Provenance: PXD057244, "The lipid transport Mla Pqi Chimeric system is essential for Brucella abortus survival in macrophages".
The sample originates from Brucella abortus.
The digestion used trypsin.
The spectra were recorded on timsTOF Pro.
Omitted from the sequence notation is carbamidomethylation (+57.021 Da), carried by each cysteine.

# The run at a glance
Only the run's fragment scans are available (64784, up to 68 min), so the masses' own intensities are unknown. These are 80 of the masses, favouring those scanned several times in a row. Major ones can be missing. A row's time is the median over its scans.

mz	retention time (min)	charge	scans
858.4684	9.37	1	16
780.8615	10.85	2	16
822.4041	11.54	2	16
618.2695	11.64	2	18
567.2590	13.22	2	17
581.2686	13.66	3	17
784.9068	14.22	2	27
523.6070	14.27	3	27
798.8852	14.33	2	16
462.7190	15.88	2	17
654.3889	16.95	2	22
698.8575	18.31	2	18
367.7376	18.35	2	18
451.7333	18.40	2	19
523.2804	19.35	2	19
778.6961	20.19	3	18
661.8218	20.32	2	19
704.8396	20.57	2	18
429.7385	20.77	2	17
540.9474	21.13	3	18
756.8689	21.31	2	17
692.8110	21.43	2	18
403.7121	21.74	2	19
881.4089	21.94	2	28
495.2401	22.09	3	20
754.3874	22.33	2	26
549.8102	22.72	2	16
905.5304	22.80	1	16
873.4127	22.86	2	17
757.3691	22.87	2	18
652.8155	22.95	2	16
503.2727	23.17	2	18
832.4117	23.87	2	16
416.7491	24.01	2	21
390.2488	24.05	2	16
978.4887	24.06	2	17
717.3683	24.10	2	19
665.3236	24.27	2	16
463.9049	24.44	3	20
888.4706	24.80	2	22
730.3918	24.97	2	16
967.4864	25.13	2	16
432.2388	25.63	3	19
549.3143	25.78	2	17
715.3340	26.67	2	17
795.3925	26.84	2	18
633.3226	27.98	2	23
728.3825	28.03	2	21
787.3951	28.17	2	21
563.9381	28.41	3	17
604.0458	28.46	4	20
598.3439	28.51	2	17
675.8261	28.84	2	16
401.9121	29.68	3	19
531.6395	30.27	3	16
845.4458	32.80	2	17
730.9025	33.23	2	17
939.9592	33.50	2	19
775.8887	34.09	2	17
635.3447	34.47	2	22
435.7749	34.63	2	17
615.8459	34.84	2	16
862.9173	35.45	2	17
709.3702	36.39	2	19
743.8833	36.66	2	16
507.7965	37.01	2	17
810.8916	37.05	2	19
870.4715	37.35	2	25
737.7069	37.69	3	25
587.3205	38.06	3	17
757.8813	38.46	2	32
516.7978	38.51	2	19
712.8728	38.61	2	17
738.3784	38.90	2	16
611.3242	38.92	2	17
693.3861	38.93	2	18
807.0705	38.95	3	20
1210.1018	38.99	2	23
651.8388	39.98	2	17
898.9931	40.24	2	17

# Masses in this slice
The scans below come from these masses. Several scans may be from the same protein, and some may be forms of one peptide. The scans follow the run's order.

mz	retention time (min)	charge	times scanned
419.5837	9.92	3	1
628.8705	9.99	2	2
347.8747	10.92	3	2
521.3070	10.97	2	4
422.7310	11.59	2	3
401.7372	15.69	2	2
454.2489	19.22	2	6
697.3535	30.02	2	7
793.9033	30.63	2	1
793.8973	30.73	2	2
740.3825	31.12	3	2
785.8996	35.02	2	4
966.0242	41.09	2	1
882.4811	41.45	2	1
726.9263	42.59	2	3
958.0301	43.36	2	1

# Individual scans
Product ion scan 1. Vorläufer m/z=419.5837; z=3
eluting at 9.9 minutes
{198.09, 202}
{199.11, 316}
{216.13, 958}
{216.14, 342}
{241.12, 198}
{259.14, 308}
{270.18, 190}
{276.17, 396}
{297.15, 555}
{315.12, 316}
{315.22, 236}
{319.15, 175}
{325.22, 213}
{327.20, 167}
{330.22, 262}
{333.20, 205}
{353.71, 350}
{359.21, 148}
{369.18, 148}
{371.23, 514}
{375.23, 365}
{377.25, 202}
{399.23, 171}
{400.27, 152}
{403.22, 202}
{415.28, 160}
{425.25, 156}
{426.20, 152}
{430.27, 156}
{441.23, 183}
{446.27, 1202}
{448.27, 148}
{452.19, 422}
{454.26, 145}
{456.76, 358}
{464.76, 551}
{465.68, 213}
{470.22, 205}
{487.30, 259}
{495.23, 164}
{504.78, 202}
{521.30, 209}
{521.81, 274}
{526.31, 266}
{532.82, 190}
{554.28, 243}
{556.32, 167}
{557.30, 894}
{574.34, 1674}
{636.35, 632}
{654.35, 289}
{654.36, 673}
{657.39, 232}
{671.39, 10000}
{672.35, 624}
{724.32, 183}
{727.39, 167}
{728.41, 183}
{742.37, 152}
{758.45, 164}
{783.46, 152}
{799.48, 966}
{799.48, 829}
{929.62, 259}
Putative peptide: SKIEKPQAVTR
Estimated confidence: 99%
Next best: -
Peak labels: 216.13 -> b2 | 259.14 -> y2-NH3 | 276.17 -> y2 | 333.20 -> b6-H2O 2+ | 371.23 -> int KIE | 375.23 -> y3 | 425.25 -> int KPQA | 441.23 -> b4-NH3 | 446.27 -> y4 | 464.76 -> y8 2+ | 521.30 -> y9 2+ | 532.82 -> b10-H2O 2+ | 556.32 -> y5-H2O | 557.30 -> y5-NH3 | 574.34 -> y5 | 654.36 -> y6-NH3 | 671.39 -> y6 | 799.48 -> y7

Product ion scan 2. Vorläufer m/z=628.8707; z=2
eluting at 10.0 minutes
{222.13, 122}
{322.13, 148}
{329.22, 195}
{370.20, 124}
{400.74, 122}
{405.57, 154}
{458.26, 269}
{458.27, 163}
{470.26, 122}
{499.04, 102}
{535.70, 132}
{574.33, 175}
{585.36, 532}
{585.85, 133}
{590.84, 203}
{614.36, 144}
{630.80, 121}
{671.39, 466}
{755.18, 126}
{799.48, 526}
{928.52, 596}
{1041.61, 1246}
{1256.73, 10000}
Same neutral mass as scan 1, at another charge and at about the same time. The peaks in common include scan 1's y5, y6 and y7.
Putative peptide: SKIEKPQAVTR
Estimated confidence: 99%
Next best: -
Peak labels: 329.22 -> b3 | 458.26 -> b4 | 574.33 -> y5 | 585.36 -> y10 2+ | 671.39 -> y6 | 799.48 -> y7 | 928.52 -> y8 | 1041.61 -> y9 | 1256.73 -> precursor

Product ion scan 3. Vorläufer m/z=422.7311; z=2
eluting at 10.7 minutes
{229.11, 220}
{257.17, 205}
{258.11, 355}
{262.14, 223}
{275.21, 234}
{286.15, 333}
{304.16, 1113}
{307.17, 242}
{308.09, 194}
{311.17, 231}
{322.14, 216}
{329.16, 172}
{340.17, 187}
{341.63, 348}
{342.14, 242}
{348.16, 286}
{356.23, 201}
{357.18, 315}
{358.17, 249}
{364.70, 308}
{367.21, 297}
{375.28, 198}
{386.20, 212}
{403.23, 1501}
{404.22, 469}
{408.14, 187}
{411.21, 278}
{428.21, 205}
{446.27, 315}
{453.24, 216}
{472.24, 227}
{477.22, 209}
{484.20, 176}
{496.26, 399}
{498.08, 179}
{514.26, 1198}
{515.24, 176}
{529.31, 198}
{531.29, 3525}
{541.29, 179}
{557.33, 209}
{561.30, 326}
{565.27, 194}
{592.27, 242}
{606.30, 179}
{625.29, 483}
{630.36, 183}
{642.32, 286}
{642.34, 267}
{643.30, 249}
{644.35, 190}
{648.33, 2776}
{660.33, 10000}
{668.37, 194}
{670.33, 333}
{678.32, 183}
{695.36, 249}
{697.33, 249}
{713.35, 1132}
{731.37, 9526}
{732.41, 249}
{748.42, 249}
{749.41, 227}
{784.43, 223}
Putative peptide: IAEQVER
Estimated confidence: 99%
Next best: -
Peak labels: 258.11 -> int EQ | 286.15 -> y2-H2O | 304.16 -> y2 | 357.18 -> int EQV | 386.20 -> y3-NH3 | 403.23 -> y3 | 514.26 -> y4-NH3 | 531.29 -> y4 | 642.32 -> y5-H2O | 643.30 -> y5-NH3 | 660.33 -> y5 | 731.37 -> y6

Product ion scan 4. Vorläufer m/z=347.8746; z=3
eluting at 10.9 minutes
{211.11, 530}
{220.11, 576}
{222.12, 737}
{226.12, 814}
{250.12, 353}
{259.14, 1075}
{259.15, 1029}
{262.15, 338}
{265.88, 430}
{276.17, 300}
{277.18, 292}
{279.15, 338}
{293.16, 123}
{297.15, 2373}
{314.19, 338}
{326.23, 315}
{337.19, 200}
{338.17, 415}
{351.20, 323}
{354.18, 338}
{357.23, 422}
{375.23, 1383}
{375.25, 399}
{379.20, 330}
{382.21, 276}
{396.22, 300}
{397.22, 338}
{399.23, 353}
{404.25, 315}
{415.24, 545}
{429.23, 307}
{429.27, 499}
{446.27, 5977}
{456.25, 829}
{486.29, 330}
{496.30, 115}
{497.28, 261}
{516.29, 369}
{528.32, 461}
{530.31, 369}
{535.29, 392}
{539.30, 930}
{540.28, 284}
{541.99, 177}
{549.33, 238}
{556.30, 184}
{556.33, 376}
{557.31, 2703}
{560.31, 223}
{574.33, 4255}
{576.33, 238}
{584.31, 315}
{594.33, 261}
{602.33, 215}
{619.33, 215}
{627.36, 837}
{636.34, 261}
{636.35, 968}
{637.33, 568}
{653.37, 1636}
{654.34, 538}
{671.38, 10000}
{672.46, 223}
Compared with scan 1, this peptide measures about 215.13 Da lighter. Recurring here: that scan's y2, y3, y4, y5 and y6.
Putative peptide: IEKPQAVTR
Estimated confidence: 99%
Next best: -
Peak labels: 226.12 -> int PQ | 259.14 -> y2-NH3 | 276.17 -> y2 | 357.23 -> y3-H2O | 375.23 -> y3 | 446.27 -> y4 | 456.25 -> y8-NH3 2+ | 556.33 -> y5-H2O | 557.31 -> y5-NH3 | 574.33 -> y5 | 653.37 -> y6-H2O | 671.38 -> y6

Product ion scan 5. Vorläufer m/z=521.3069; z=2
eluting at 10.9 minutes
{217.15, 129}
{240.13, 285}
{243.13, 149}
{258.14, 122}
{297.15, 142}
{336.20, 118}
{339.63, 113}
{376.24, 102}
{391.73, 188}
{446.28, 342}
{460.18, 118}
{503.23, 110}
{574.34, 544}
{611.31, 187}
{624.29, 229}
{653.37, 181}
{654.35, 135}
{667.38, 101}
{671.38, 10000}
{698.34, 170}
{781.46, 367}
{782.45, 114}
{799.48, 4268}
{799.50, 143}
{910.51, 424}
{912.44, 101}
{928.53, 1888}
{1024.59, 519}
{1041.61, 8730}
Same neutral mass as scan 4, at another charge and at about the same time. Shared peaks include scan 4's y4, y5 and y6.
Putative peptide: IEKPQAVTR
Estimated confidence: 99%
Next best: -
Peak labels: 243.13 -> b2 | 336.20 -> y6 2+ | 391.73 -> y7-NH3 2+ | 446.28 -> y4 | 574.34 -> y5 | 653.37 -> y6-H2O | 654.35 -> y6-NH3 | 667.38 -> b6 | 671.38 -> y6 | 781.46 -> y7-H2O | 782.45 -> y7-NH3 | 799.48 -> y7 | 910.51 -> y8-H2O | 928.53 -> y8 | 1041.61 -> precursor

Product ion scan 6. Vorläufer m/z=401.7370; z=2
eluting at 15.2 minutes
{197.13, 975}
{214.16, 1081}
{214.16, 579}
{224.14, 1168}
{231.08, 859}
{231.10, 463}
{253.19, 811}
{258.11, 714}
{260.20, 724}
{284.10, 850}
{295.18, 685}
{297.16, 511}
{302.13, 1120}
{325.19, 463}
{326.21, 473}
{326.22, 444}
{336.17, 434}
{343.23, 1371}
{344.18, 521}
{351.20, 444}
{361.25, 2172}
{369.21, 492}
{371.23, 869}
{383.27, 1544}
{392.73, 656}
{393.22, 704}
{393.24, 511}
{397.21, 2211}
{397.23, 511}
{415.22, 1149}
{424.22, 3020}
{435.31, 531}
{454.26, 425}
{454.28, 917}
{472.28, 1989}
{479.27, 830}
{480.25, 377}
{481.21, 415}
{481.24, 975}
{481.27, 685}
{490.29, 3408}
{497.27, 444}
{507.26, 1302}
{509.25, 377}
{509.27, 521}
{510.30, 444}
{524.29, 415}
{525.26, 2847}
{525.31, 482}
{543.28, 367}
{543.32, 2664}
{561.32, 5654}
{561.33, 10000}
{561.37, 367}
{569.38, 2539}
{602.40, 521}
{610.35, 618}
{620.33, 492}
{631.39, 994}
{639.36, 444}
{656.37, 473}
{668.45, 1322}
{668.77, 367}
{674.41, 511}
Putative peptide: QIAETLK
Estimated confidence: 99%
Next best: -
Peak labels: 214.16 -> a2 | 224.14 -> b2-H2O | 231.10 -> int ET | 260.20 -> y2 | 295.18 -> b3-H2O | 302.13 -> int AET | 343.23 -> y3-H2O | 344.18 -> int ETL | 361.25 -> y3 | 392.73 -> precursor-H2O 2+ | 415.22 -> int IAET | 424.22 -> b4-H2O | 472.28 -> y4-H2O | 490.29 -> y4 | 525.26 -> b5-H2O | 543.28 -> b5 | 543.32 -> y5-H2O | 561.33 -> y5 | 674.41 -> y6

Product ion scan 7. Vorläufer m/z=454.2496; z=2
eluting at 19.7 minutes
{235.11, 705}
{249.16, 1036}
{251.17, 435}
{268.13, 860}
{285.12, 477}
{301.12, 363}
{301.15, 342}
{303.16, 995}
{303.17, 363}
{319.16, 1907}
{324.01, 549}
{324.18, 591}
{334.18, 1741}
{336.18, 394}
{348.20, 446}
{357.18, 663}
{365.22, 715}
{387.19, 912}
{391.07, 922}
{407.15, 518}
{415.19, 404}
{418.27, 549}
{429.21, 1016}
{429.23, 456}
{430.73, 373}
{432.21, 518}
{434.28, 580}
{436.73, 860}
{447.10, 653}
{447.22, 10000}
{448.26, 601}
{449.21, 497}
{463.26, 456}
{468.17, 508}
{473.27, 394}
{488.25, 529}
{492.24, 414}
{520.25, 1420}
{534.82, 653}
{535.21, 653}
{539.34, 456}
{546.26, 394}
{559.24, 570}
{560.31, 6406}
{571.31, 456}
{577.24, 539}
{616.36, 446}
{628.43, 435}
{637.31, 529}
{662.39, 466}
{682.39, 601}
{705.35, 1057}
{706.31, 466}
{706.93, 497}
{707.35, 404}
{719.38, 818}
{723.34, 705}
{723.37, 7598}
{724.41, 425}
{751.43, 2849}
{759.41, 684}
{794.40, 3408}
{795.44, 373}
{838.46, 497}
Putative peptide: IAYIGADGK
Estimated confidence: 99%
Next best: -
Peak labels: 235.11 -> int AY | 301.12 -> int GADG | 301.15 -> y3-H2O | 319.16 -> y3 | 334.18 -> int YIG | 348.20 -> b3 | 357.18 -> int IGAD | 429.21 -> y5-H2O | 447.22 -> y5 | 560.31 -> y6 | 571.31 -> b6-H2O | 705.35 -> y7-H2O | 723.37 -> y7 | 794.40 -> y8

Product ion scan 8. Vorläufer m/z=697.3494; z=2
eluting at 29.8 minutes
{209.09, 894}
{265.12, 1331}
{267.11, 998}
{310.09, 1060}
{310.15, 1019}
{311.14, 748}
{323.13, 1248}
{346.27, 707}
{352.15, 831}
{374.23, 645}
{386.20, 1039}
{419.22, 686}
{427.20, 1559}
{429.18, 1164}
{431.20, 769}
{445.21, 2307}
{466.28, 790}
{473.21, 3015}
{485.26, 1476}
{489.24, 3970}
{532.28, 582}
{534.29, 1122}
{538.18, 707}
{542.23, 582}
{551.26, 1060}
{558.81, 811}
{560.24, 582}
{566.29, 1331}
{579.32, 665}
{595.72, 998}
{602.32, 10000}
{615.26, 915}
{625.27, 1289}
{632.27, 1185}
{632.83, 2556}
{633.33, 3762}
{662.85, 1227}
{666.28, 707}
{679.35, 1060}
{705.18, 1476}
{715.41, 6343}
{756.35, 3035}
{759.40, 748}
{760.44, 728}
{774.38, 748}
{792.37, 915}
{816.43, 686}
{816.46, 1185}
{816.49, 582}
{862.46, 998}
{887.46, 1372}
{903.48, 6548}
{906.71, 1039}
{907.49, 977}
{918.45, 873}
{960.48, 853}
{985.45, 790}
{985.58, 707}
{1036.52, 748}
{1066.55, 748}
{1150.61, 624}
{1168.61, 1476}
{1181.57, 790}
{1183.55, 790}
Putative peptide: EPTYSTIIDAQR
Estimated confidence: 99%
Next best: -
Peak labels: 209.09 -> b2-H2O | 265.12 -> int TY | 352.15 -> int TYS | 473.21 -> b4-H2O | 489.24 -> y4 | 560.24 -> b5-H2O | 602.32 -> y5 | 632.83 -> y11 2+ | 633.33 -> y11 2+ isotope | 715.41 -> y6 | 792.37 -> b7 | 816.46 -> y7 | 887.46 -> b8-H2O | 903.48 -> y8 | 1066.55 -> y9

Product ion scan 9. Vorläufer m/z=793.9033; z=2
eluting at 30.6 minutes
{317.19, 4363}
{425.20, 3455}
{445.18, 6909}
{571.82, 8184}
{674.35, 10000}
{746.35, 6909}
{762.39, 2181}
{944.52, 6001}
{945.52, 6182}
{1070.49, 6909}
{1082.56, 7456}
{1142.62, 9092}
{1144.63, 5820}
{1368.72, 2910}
Putative peptide: AM[Oxidation]PEPTGADAISLAAR
Estimated confidence: 90%
Next best: -
Peak labels: 317.19 -> y3 | 445.18 -> b4 | 571.82 -> y12 2+ | 944.52 -> y10 | 945.52 -> y10 isotope | 1070.49 -> b11 | 1142.62 -> y12 | 1368.72 -> y14

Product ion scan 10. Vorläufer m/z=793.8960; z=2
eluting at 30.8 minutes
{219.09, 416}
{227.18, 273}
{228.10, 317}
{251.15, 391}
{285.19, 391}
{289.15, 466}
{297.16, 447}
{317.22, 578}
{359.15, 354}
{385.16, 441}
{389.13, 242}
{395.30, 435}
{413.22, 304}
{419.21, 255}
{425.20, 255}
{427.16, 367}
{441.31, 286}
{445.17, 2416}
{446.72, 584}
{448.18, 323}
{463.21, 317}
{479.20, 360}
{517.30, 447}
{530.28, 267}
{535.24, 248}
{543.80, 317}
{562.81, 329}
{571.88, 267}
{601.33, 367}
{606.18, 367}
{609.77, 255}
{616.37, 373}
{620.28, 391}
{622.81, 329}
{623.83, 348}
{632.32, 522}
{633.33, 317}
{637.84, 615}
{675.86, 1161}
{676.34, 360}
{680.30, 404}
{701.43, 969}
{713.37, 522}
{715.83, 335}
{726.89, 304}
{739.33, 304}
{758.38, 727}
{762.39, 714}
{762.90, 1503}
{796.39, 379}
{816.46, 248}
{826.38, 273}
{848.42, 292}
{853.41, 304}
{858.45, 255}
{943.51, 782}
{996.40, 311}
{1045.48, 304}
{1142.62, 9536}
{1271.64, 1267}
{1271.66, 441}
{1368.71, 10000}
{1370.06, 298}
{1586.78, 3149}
The same precursor as scan 9 and at about the same time. Shared peaks include that scan's b4, y12 and y14.
Putative peptide: AM[Oxidation]PEPTGADAISLAAR
Estimated confidence: 90%
Next best: -
Peak labels: 425.20 -> int PEPT | 427.16 -> b4-H2O | 445.17 -> b4 | 517.30 -> y5 | 562.81 -> y12-H2O 2+ | 675.86 -> y14-H2O 2+ | 676.34 -> y14-NH3 2+ | 701.43 -> y7 | 758.38 -> y15 2+ | 816.46 -> y8 | 1142.62 -> y12 | 1271.66 -> y13 | 1368.71 -> y14 | 1586.78 -> precursor

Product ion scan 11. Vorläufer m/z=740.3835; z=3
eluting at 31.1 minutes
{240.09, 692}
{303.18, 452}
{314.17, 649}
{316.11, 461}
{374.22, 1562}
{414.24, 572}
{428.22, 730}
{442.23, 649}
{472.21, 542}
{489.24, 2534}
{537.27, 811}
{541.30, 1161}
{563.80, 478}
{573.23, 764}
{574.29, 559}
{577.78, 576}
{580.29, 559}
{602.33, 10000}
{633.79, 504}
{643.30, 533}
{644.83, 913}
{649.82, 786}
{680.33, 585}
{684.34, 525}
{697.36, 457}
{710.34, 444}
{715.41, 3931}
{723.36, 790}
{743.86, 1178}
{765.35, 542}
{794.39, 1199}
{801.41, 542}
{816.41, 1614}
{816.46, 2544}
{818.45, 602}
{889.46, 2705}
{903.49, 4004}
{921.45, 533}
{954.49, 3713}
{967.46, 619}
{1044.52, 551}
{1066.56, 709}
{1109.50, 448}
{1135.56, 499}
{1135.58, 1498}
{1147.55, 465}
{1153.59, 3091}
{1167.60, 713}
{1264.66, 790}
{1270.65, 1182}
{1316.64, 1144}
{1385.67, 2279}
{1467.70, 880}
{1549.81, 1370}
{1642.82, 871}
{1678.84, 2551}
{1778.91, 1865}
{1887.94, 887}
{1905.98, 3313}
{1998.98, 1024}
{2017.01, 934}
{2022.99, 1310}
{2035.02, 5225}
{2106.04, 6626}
Relative to scan 8, the neutral mass is about 825.44 Da heavier. Shared peaks include scan 8's y4, y5, y6, y7, y8 and y9.
Putative peptide: IAEQVEREPTYSTIIDAQR
Estimated confidence: 99%
Next best: -
Peak labels: 303.18 -> y2 | 314.17 -> b3 | 374.22 -> y3 | 428.22 -> int AEQV | 442.23 -> b4 | 472.21 -> y4-NH3 | 489.24 -> y4 | 541.30 -> b5 | 602.33 -> y5 | 649.82 -> b11-H2O 2+ | 697.36 -> y12 2+ | 715.41 -> y6 | 743.86 -> b13-H2O 2+ | 816.46 -> y7 | 889.46 -> y15 2+ | 903.49 -> y8 | 1044.52 -> y18-H2O 2+ | 1066.56 -> y9 | 1135.58 -> b10-H2O | 1153.59 -> b10 | 1167.60 -> y10 | 1264.66 -> y11 | 1316.64 -> b11 | 1385.67 -> b12-H2O | 1549.81 -> y13 | 1678.84 -> y14 | 1887.94 -> y16-H2O | 1905.98 -> y16 | 2017.01 -> y17-H2O | 2035.02 -> y17 | 2106.04 -> y18

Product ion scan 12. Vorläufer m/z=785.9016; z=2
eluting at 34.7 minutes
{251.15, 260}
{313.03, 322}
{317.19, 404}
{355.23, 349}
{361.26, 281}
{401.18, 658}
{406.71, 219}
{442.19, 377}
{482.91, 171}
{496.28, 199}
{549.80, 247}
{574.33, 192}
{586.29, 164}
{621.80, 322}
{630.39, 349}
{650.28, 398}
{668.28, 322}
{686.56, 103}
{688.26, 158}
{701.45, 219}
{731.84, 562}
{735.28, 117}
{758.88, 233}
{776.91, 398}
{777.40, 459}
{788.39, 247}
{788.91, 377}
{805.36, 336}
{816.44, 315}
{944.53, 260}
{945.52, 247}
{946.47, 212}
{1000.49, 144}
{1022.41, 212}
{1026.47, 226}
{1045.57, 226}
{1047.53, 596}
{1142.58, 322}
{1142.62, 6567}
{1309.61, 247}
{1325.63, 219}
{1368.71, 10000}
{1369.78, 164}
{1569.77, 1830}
Relative to scan 9, this peptide measures about 16.00 Da lighter. Recurring here: scan 9's y3, y10, y12 and y14.
Putative peptide: AMPEPTGADAISLAAR
Estimated confidence: 90%
Next best: -
Peak labels: 317.19 -> y3 | 630.39 -> y6 | 777.40 -> precursor-NH3 2+ | 944.53 -> y10 | 1045.57 -> y11 | 1142.62 -> y12 | 1325.63 -> b14 | 1368.71 -> y14

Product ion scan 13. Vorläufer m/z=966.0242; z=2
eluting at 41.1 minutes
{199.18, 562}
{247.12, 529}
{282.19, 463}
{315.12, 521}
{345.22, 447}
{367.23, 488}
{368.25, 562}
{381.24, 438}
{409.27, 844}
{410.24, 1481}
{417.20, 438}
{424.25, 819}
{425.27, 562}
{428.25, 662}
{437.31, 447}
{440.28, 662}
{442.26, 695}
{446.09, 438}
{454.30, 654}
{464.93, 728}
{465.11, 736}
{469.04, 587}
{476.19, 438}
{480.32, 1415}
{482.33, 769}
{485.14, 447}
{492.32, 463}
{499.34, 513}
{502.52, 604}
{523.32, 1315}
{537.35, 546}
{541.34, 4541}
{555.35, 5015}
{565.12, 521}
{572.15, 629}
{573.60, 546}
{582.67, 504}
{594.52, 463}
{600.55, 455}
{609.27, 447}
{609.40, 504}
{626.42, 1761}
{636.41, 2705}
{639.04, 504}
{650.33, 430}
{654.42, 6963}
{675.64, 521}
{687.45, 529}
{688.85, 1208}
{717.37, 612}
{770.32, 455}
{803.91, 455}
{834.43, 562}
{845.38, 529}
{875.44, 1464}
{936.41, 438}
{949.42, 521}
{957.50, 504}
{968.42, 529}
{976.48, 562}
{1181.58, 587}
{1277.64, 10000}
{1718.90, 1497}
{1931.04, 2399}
Putative peptide: VIITAGVPFGTPGATNM[Oxidation]LR
Estimated confidence: 90%
Next best: -
Peak labels: 409.27 -> b4-H2O | 480.32 -> b5-H2O | 537.35 -> b6-H2O | 555.35 -> b6 | 626.42 -> a7 | 636.41 -> b7-H2O | 650.33 -> y5 | 654.42 -> b7 | 688.85 -> y13 2+ | 717.37 -> y14 2+ | 875.44 -> y8 | 957.50 -> precursor-NH3 2+ | 976.48 -> y9 | 1277.64 -> y12 | 1718.90 -> y17 | 1931.04 -> precursor

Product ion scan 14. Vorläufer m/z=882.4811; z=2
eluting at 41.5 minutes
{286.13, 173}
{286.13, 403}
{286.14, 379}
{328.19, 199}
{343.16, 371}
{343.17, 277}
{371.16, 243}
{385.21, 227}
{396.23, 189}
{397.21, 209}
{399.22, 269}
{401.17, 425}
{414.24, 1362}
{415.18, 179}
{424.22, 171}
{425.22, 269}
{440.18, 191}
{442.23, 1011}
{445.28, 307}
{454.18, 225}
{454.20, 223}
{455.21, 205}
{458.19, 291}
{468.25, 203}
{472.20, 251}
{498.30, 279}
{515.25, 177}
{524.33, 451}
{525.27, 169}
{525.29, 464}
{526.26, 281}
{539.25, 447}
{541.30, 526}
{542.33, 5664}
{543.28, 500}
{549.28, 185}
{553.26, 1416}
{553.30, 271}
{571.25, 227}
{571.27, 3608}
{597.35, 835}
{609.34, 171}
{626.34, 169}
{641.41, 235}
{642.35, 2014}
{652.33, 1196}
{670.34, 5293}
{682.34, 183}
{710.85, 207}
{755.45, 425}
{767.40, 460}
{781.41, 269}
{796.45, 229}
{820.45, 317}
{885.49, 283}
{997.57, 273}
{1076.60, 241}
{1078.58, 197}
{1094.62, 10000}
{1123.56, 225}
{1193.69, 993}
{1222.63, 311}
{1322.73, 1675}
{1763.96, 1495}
Putative peptide: GDLGVEVPLENVPGIQK
Estimated confidence: 99%
Next best: -
Peak labels: 286.14 -> b3 | 328.19 -> int VEV | 343.16 -> b4 | 385.21 -> int DLGV | 396.23 -> int PGIQ | 414.24 -> a5 | 424.22 -> b5-H2O | 442.23 -> b5 | 445.28 -> y4 | 542.33 -> y5 | 543.28 -> a6 | 553.26 -> b6-H2O | 553.30 -> int PLENV | 571.27 -> b6 | 597.35 -> y11 2+ | 641.41 -> y6 | 642.35 -> a7 | 652.33 -> b7-H2O | 670.34 -> b7 | 755.45 -> y7 | 767.40 -> b8 | 796.45 -> y15 2+ | 997.57 -> y9 | 1076.60 -> y10-H2O | 1094.62 -> y10 | 1123.56 -> b11 | 1193.69 -> y11 | 1222.63 -> b12 | 1322.73 -> y12 | 1763.96 -> precursor

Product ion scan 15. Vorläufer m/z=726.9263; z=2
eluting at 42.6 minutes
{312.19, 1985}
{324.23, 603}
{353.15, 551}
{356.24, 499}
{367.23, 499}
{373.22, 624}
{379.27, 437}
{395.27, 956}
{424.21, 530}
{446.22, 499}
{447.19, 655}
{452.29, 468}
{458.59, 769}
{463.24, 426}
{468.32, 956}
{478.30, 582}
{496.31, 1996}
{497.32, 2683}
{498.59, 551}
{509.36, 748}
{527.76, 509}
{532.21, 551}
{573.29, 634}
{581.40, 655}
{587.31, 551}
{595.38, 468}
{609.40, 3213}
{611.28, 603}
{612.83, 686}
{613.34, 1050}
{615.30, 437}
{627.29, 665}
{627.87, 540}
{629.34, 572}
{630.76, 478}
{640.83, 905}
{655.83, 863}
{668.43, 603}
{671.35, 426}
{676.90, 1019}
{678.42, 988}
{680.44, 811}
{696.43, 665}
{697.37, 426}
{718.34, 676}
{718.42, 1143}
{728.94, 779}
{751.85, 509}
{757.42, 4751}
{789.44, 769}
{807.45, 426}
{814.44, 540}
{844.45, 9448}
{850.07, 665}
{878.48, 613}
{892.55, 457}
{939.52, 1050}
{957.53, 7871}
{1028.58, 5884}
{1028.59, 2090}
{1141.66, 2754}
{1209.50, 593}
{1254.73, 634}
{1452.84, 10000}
Putative peptide: TPIIALSPVVDTAR
Estimated confidence: 99%
Next best: -
Peak labels: 312.19 -> b3 | 324.23 -> int PII | 395.27 -> int PIIA | 468.32 -> a5 | 478.30 -> b5-H2O | 496.31 -> b5 | 581.40 -> a6 | 595.38 -> int PIIALS | 609.40 -> b6 | 627.87 -> y12 2+ | 678.42 -> b7-H2O | 696.43 -> b7 | 718.42 -> precursor-NH3 2+ | 757.42 -> y7 | 844.45 -> y8 | 892.55 -> b9 | 939.52 -> y9-H2O | 957.53 -> y9 | 1028.58 -> y10 | 1141.66 -> y11 | 1254.73 -> y12 | 1452.84 -> precursor

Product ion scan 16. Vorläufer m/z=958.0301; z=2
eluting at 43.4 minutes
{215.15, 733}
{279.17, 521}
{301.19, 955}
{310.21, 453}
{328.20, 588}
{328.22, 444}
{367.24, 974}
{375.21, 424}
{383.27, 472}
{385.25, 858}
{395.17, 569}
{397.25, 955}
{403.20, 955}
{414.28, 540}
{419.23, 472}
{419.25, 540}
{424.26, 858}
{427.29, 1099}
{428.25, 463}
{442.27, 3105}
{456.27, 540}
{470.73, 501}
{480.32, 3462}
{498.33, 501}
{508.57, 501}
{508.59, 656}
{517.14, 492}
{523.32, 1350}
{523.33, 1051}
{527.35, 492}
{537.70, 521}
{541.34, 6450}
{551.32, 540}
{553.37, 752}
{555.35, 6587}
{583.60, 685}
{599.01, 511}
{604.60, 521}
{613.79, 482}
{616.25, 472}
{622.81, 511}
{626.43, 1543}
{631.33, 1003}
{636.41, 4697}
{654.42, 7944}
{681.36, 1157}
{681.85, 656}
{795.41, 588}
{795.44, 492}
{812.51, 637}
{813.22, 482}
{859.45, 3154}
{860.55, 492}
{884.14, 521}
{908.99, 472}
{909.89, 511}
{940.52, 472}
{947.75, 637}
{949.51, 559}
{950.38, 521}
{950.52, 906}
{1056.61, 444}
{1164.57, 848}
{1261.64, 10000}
Against scan 13, this peptide measures about 15.99 Da lighter. Shared peaks include that scan's b6 and b7. Shifted by that mass: that scan's y8 to 859.45, y12 to 1261.64.
Putative peptide: VIITAGVPFGTPGATNMLR
Estimated confidence: 90%
Next best: -
Peak labels: 310.21 -> int IIT-H2O | 328.22 -> int IIT | 403.20 -> int PFGT | 419.25 -> y3 | 427.29 -> b4 | 480.32 -> b5-H2O | 498.33 -> b5 | 527.35 -> a6 | 555.35 -> b6 | 622.81 -> y12-NH3 2+ | 626.43 -> a7 | 631.33 -> y12 2+ | 636.41 -> b7-H2O | 654.42 -> b7 | 795.41 -> y16 2+ | 859.45 -> y8 | 949.51 -> precursor-NH3 2+ | 1056.61 -> b11 | 1164.57 -> y11 | 1261.64 -> y12

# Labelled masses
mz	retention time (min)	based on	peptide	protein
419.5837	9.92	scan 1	SKIEKPQAVTR	pyk
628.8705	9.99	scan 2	SKIEKPQAVTR	pyk
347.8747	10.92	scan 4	IEKPQAVTR	pyk
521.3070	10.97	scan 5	IEKPQAVTR	pyk
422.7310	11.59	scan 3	IAEQVER	pyk
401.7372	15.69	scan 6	QIAETLK	pyk
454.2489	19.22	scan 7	IAYIGADGK	pyk
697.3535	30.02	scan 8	EPTYSTIIDAQR	pyk
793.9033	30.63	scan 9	AM[Oxidation]PEPTGADAISLAAR	pyk
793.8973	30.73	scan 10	AM[Oxidation]PEPTGADAISLAAR	pyk
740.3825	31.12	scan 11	IAEQVEREPTYSTIIDAQR	pyk
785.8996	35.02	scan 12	AMPEPTGADAISLAAR	pyk
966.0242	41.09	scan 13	VIITAGVPFGTPGATNM[Oxidation]LR	pyk
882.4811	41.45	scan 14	GDLGVEVPLENVPGIQK	pyk
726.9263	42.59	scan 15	TPIIALSPVVDTAR	pyk
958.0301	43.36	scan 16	VIITAGVPFGTPGATNMLR	pyk

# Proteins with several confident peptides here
- Scans 1, 2, 3, 4, 5, 6, 7, 8, 9, 10, 11, 12, 13, 14, 15 and 16: 11 peptides of Pyruvate kinase (pyk, Q57BD3). These scans cover residues 216-226, 242-258, 328-369, 393-406 and 448-475 of its 478 residues.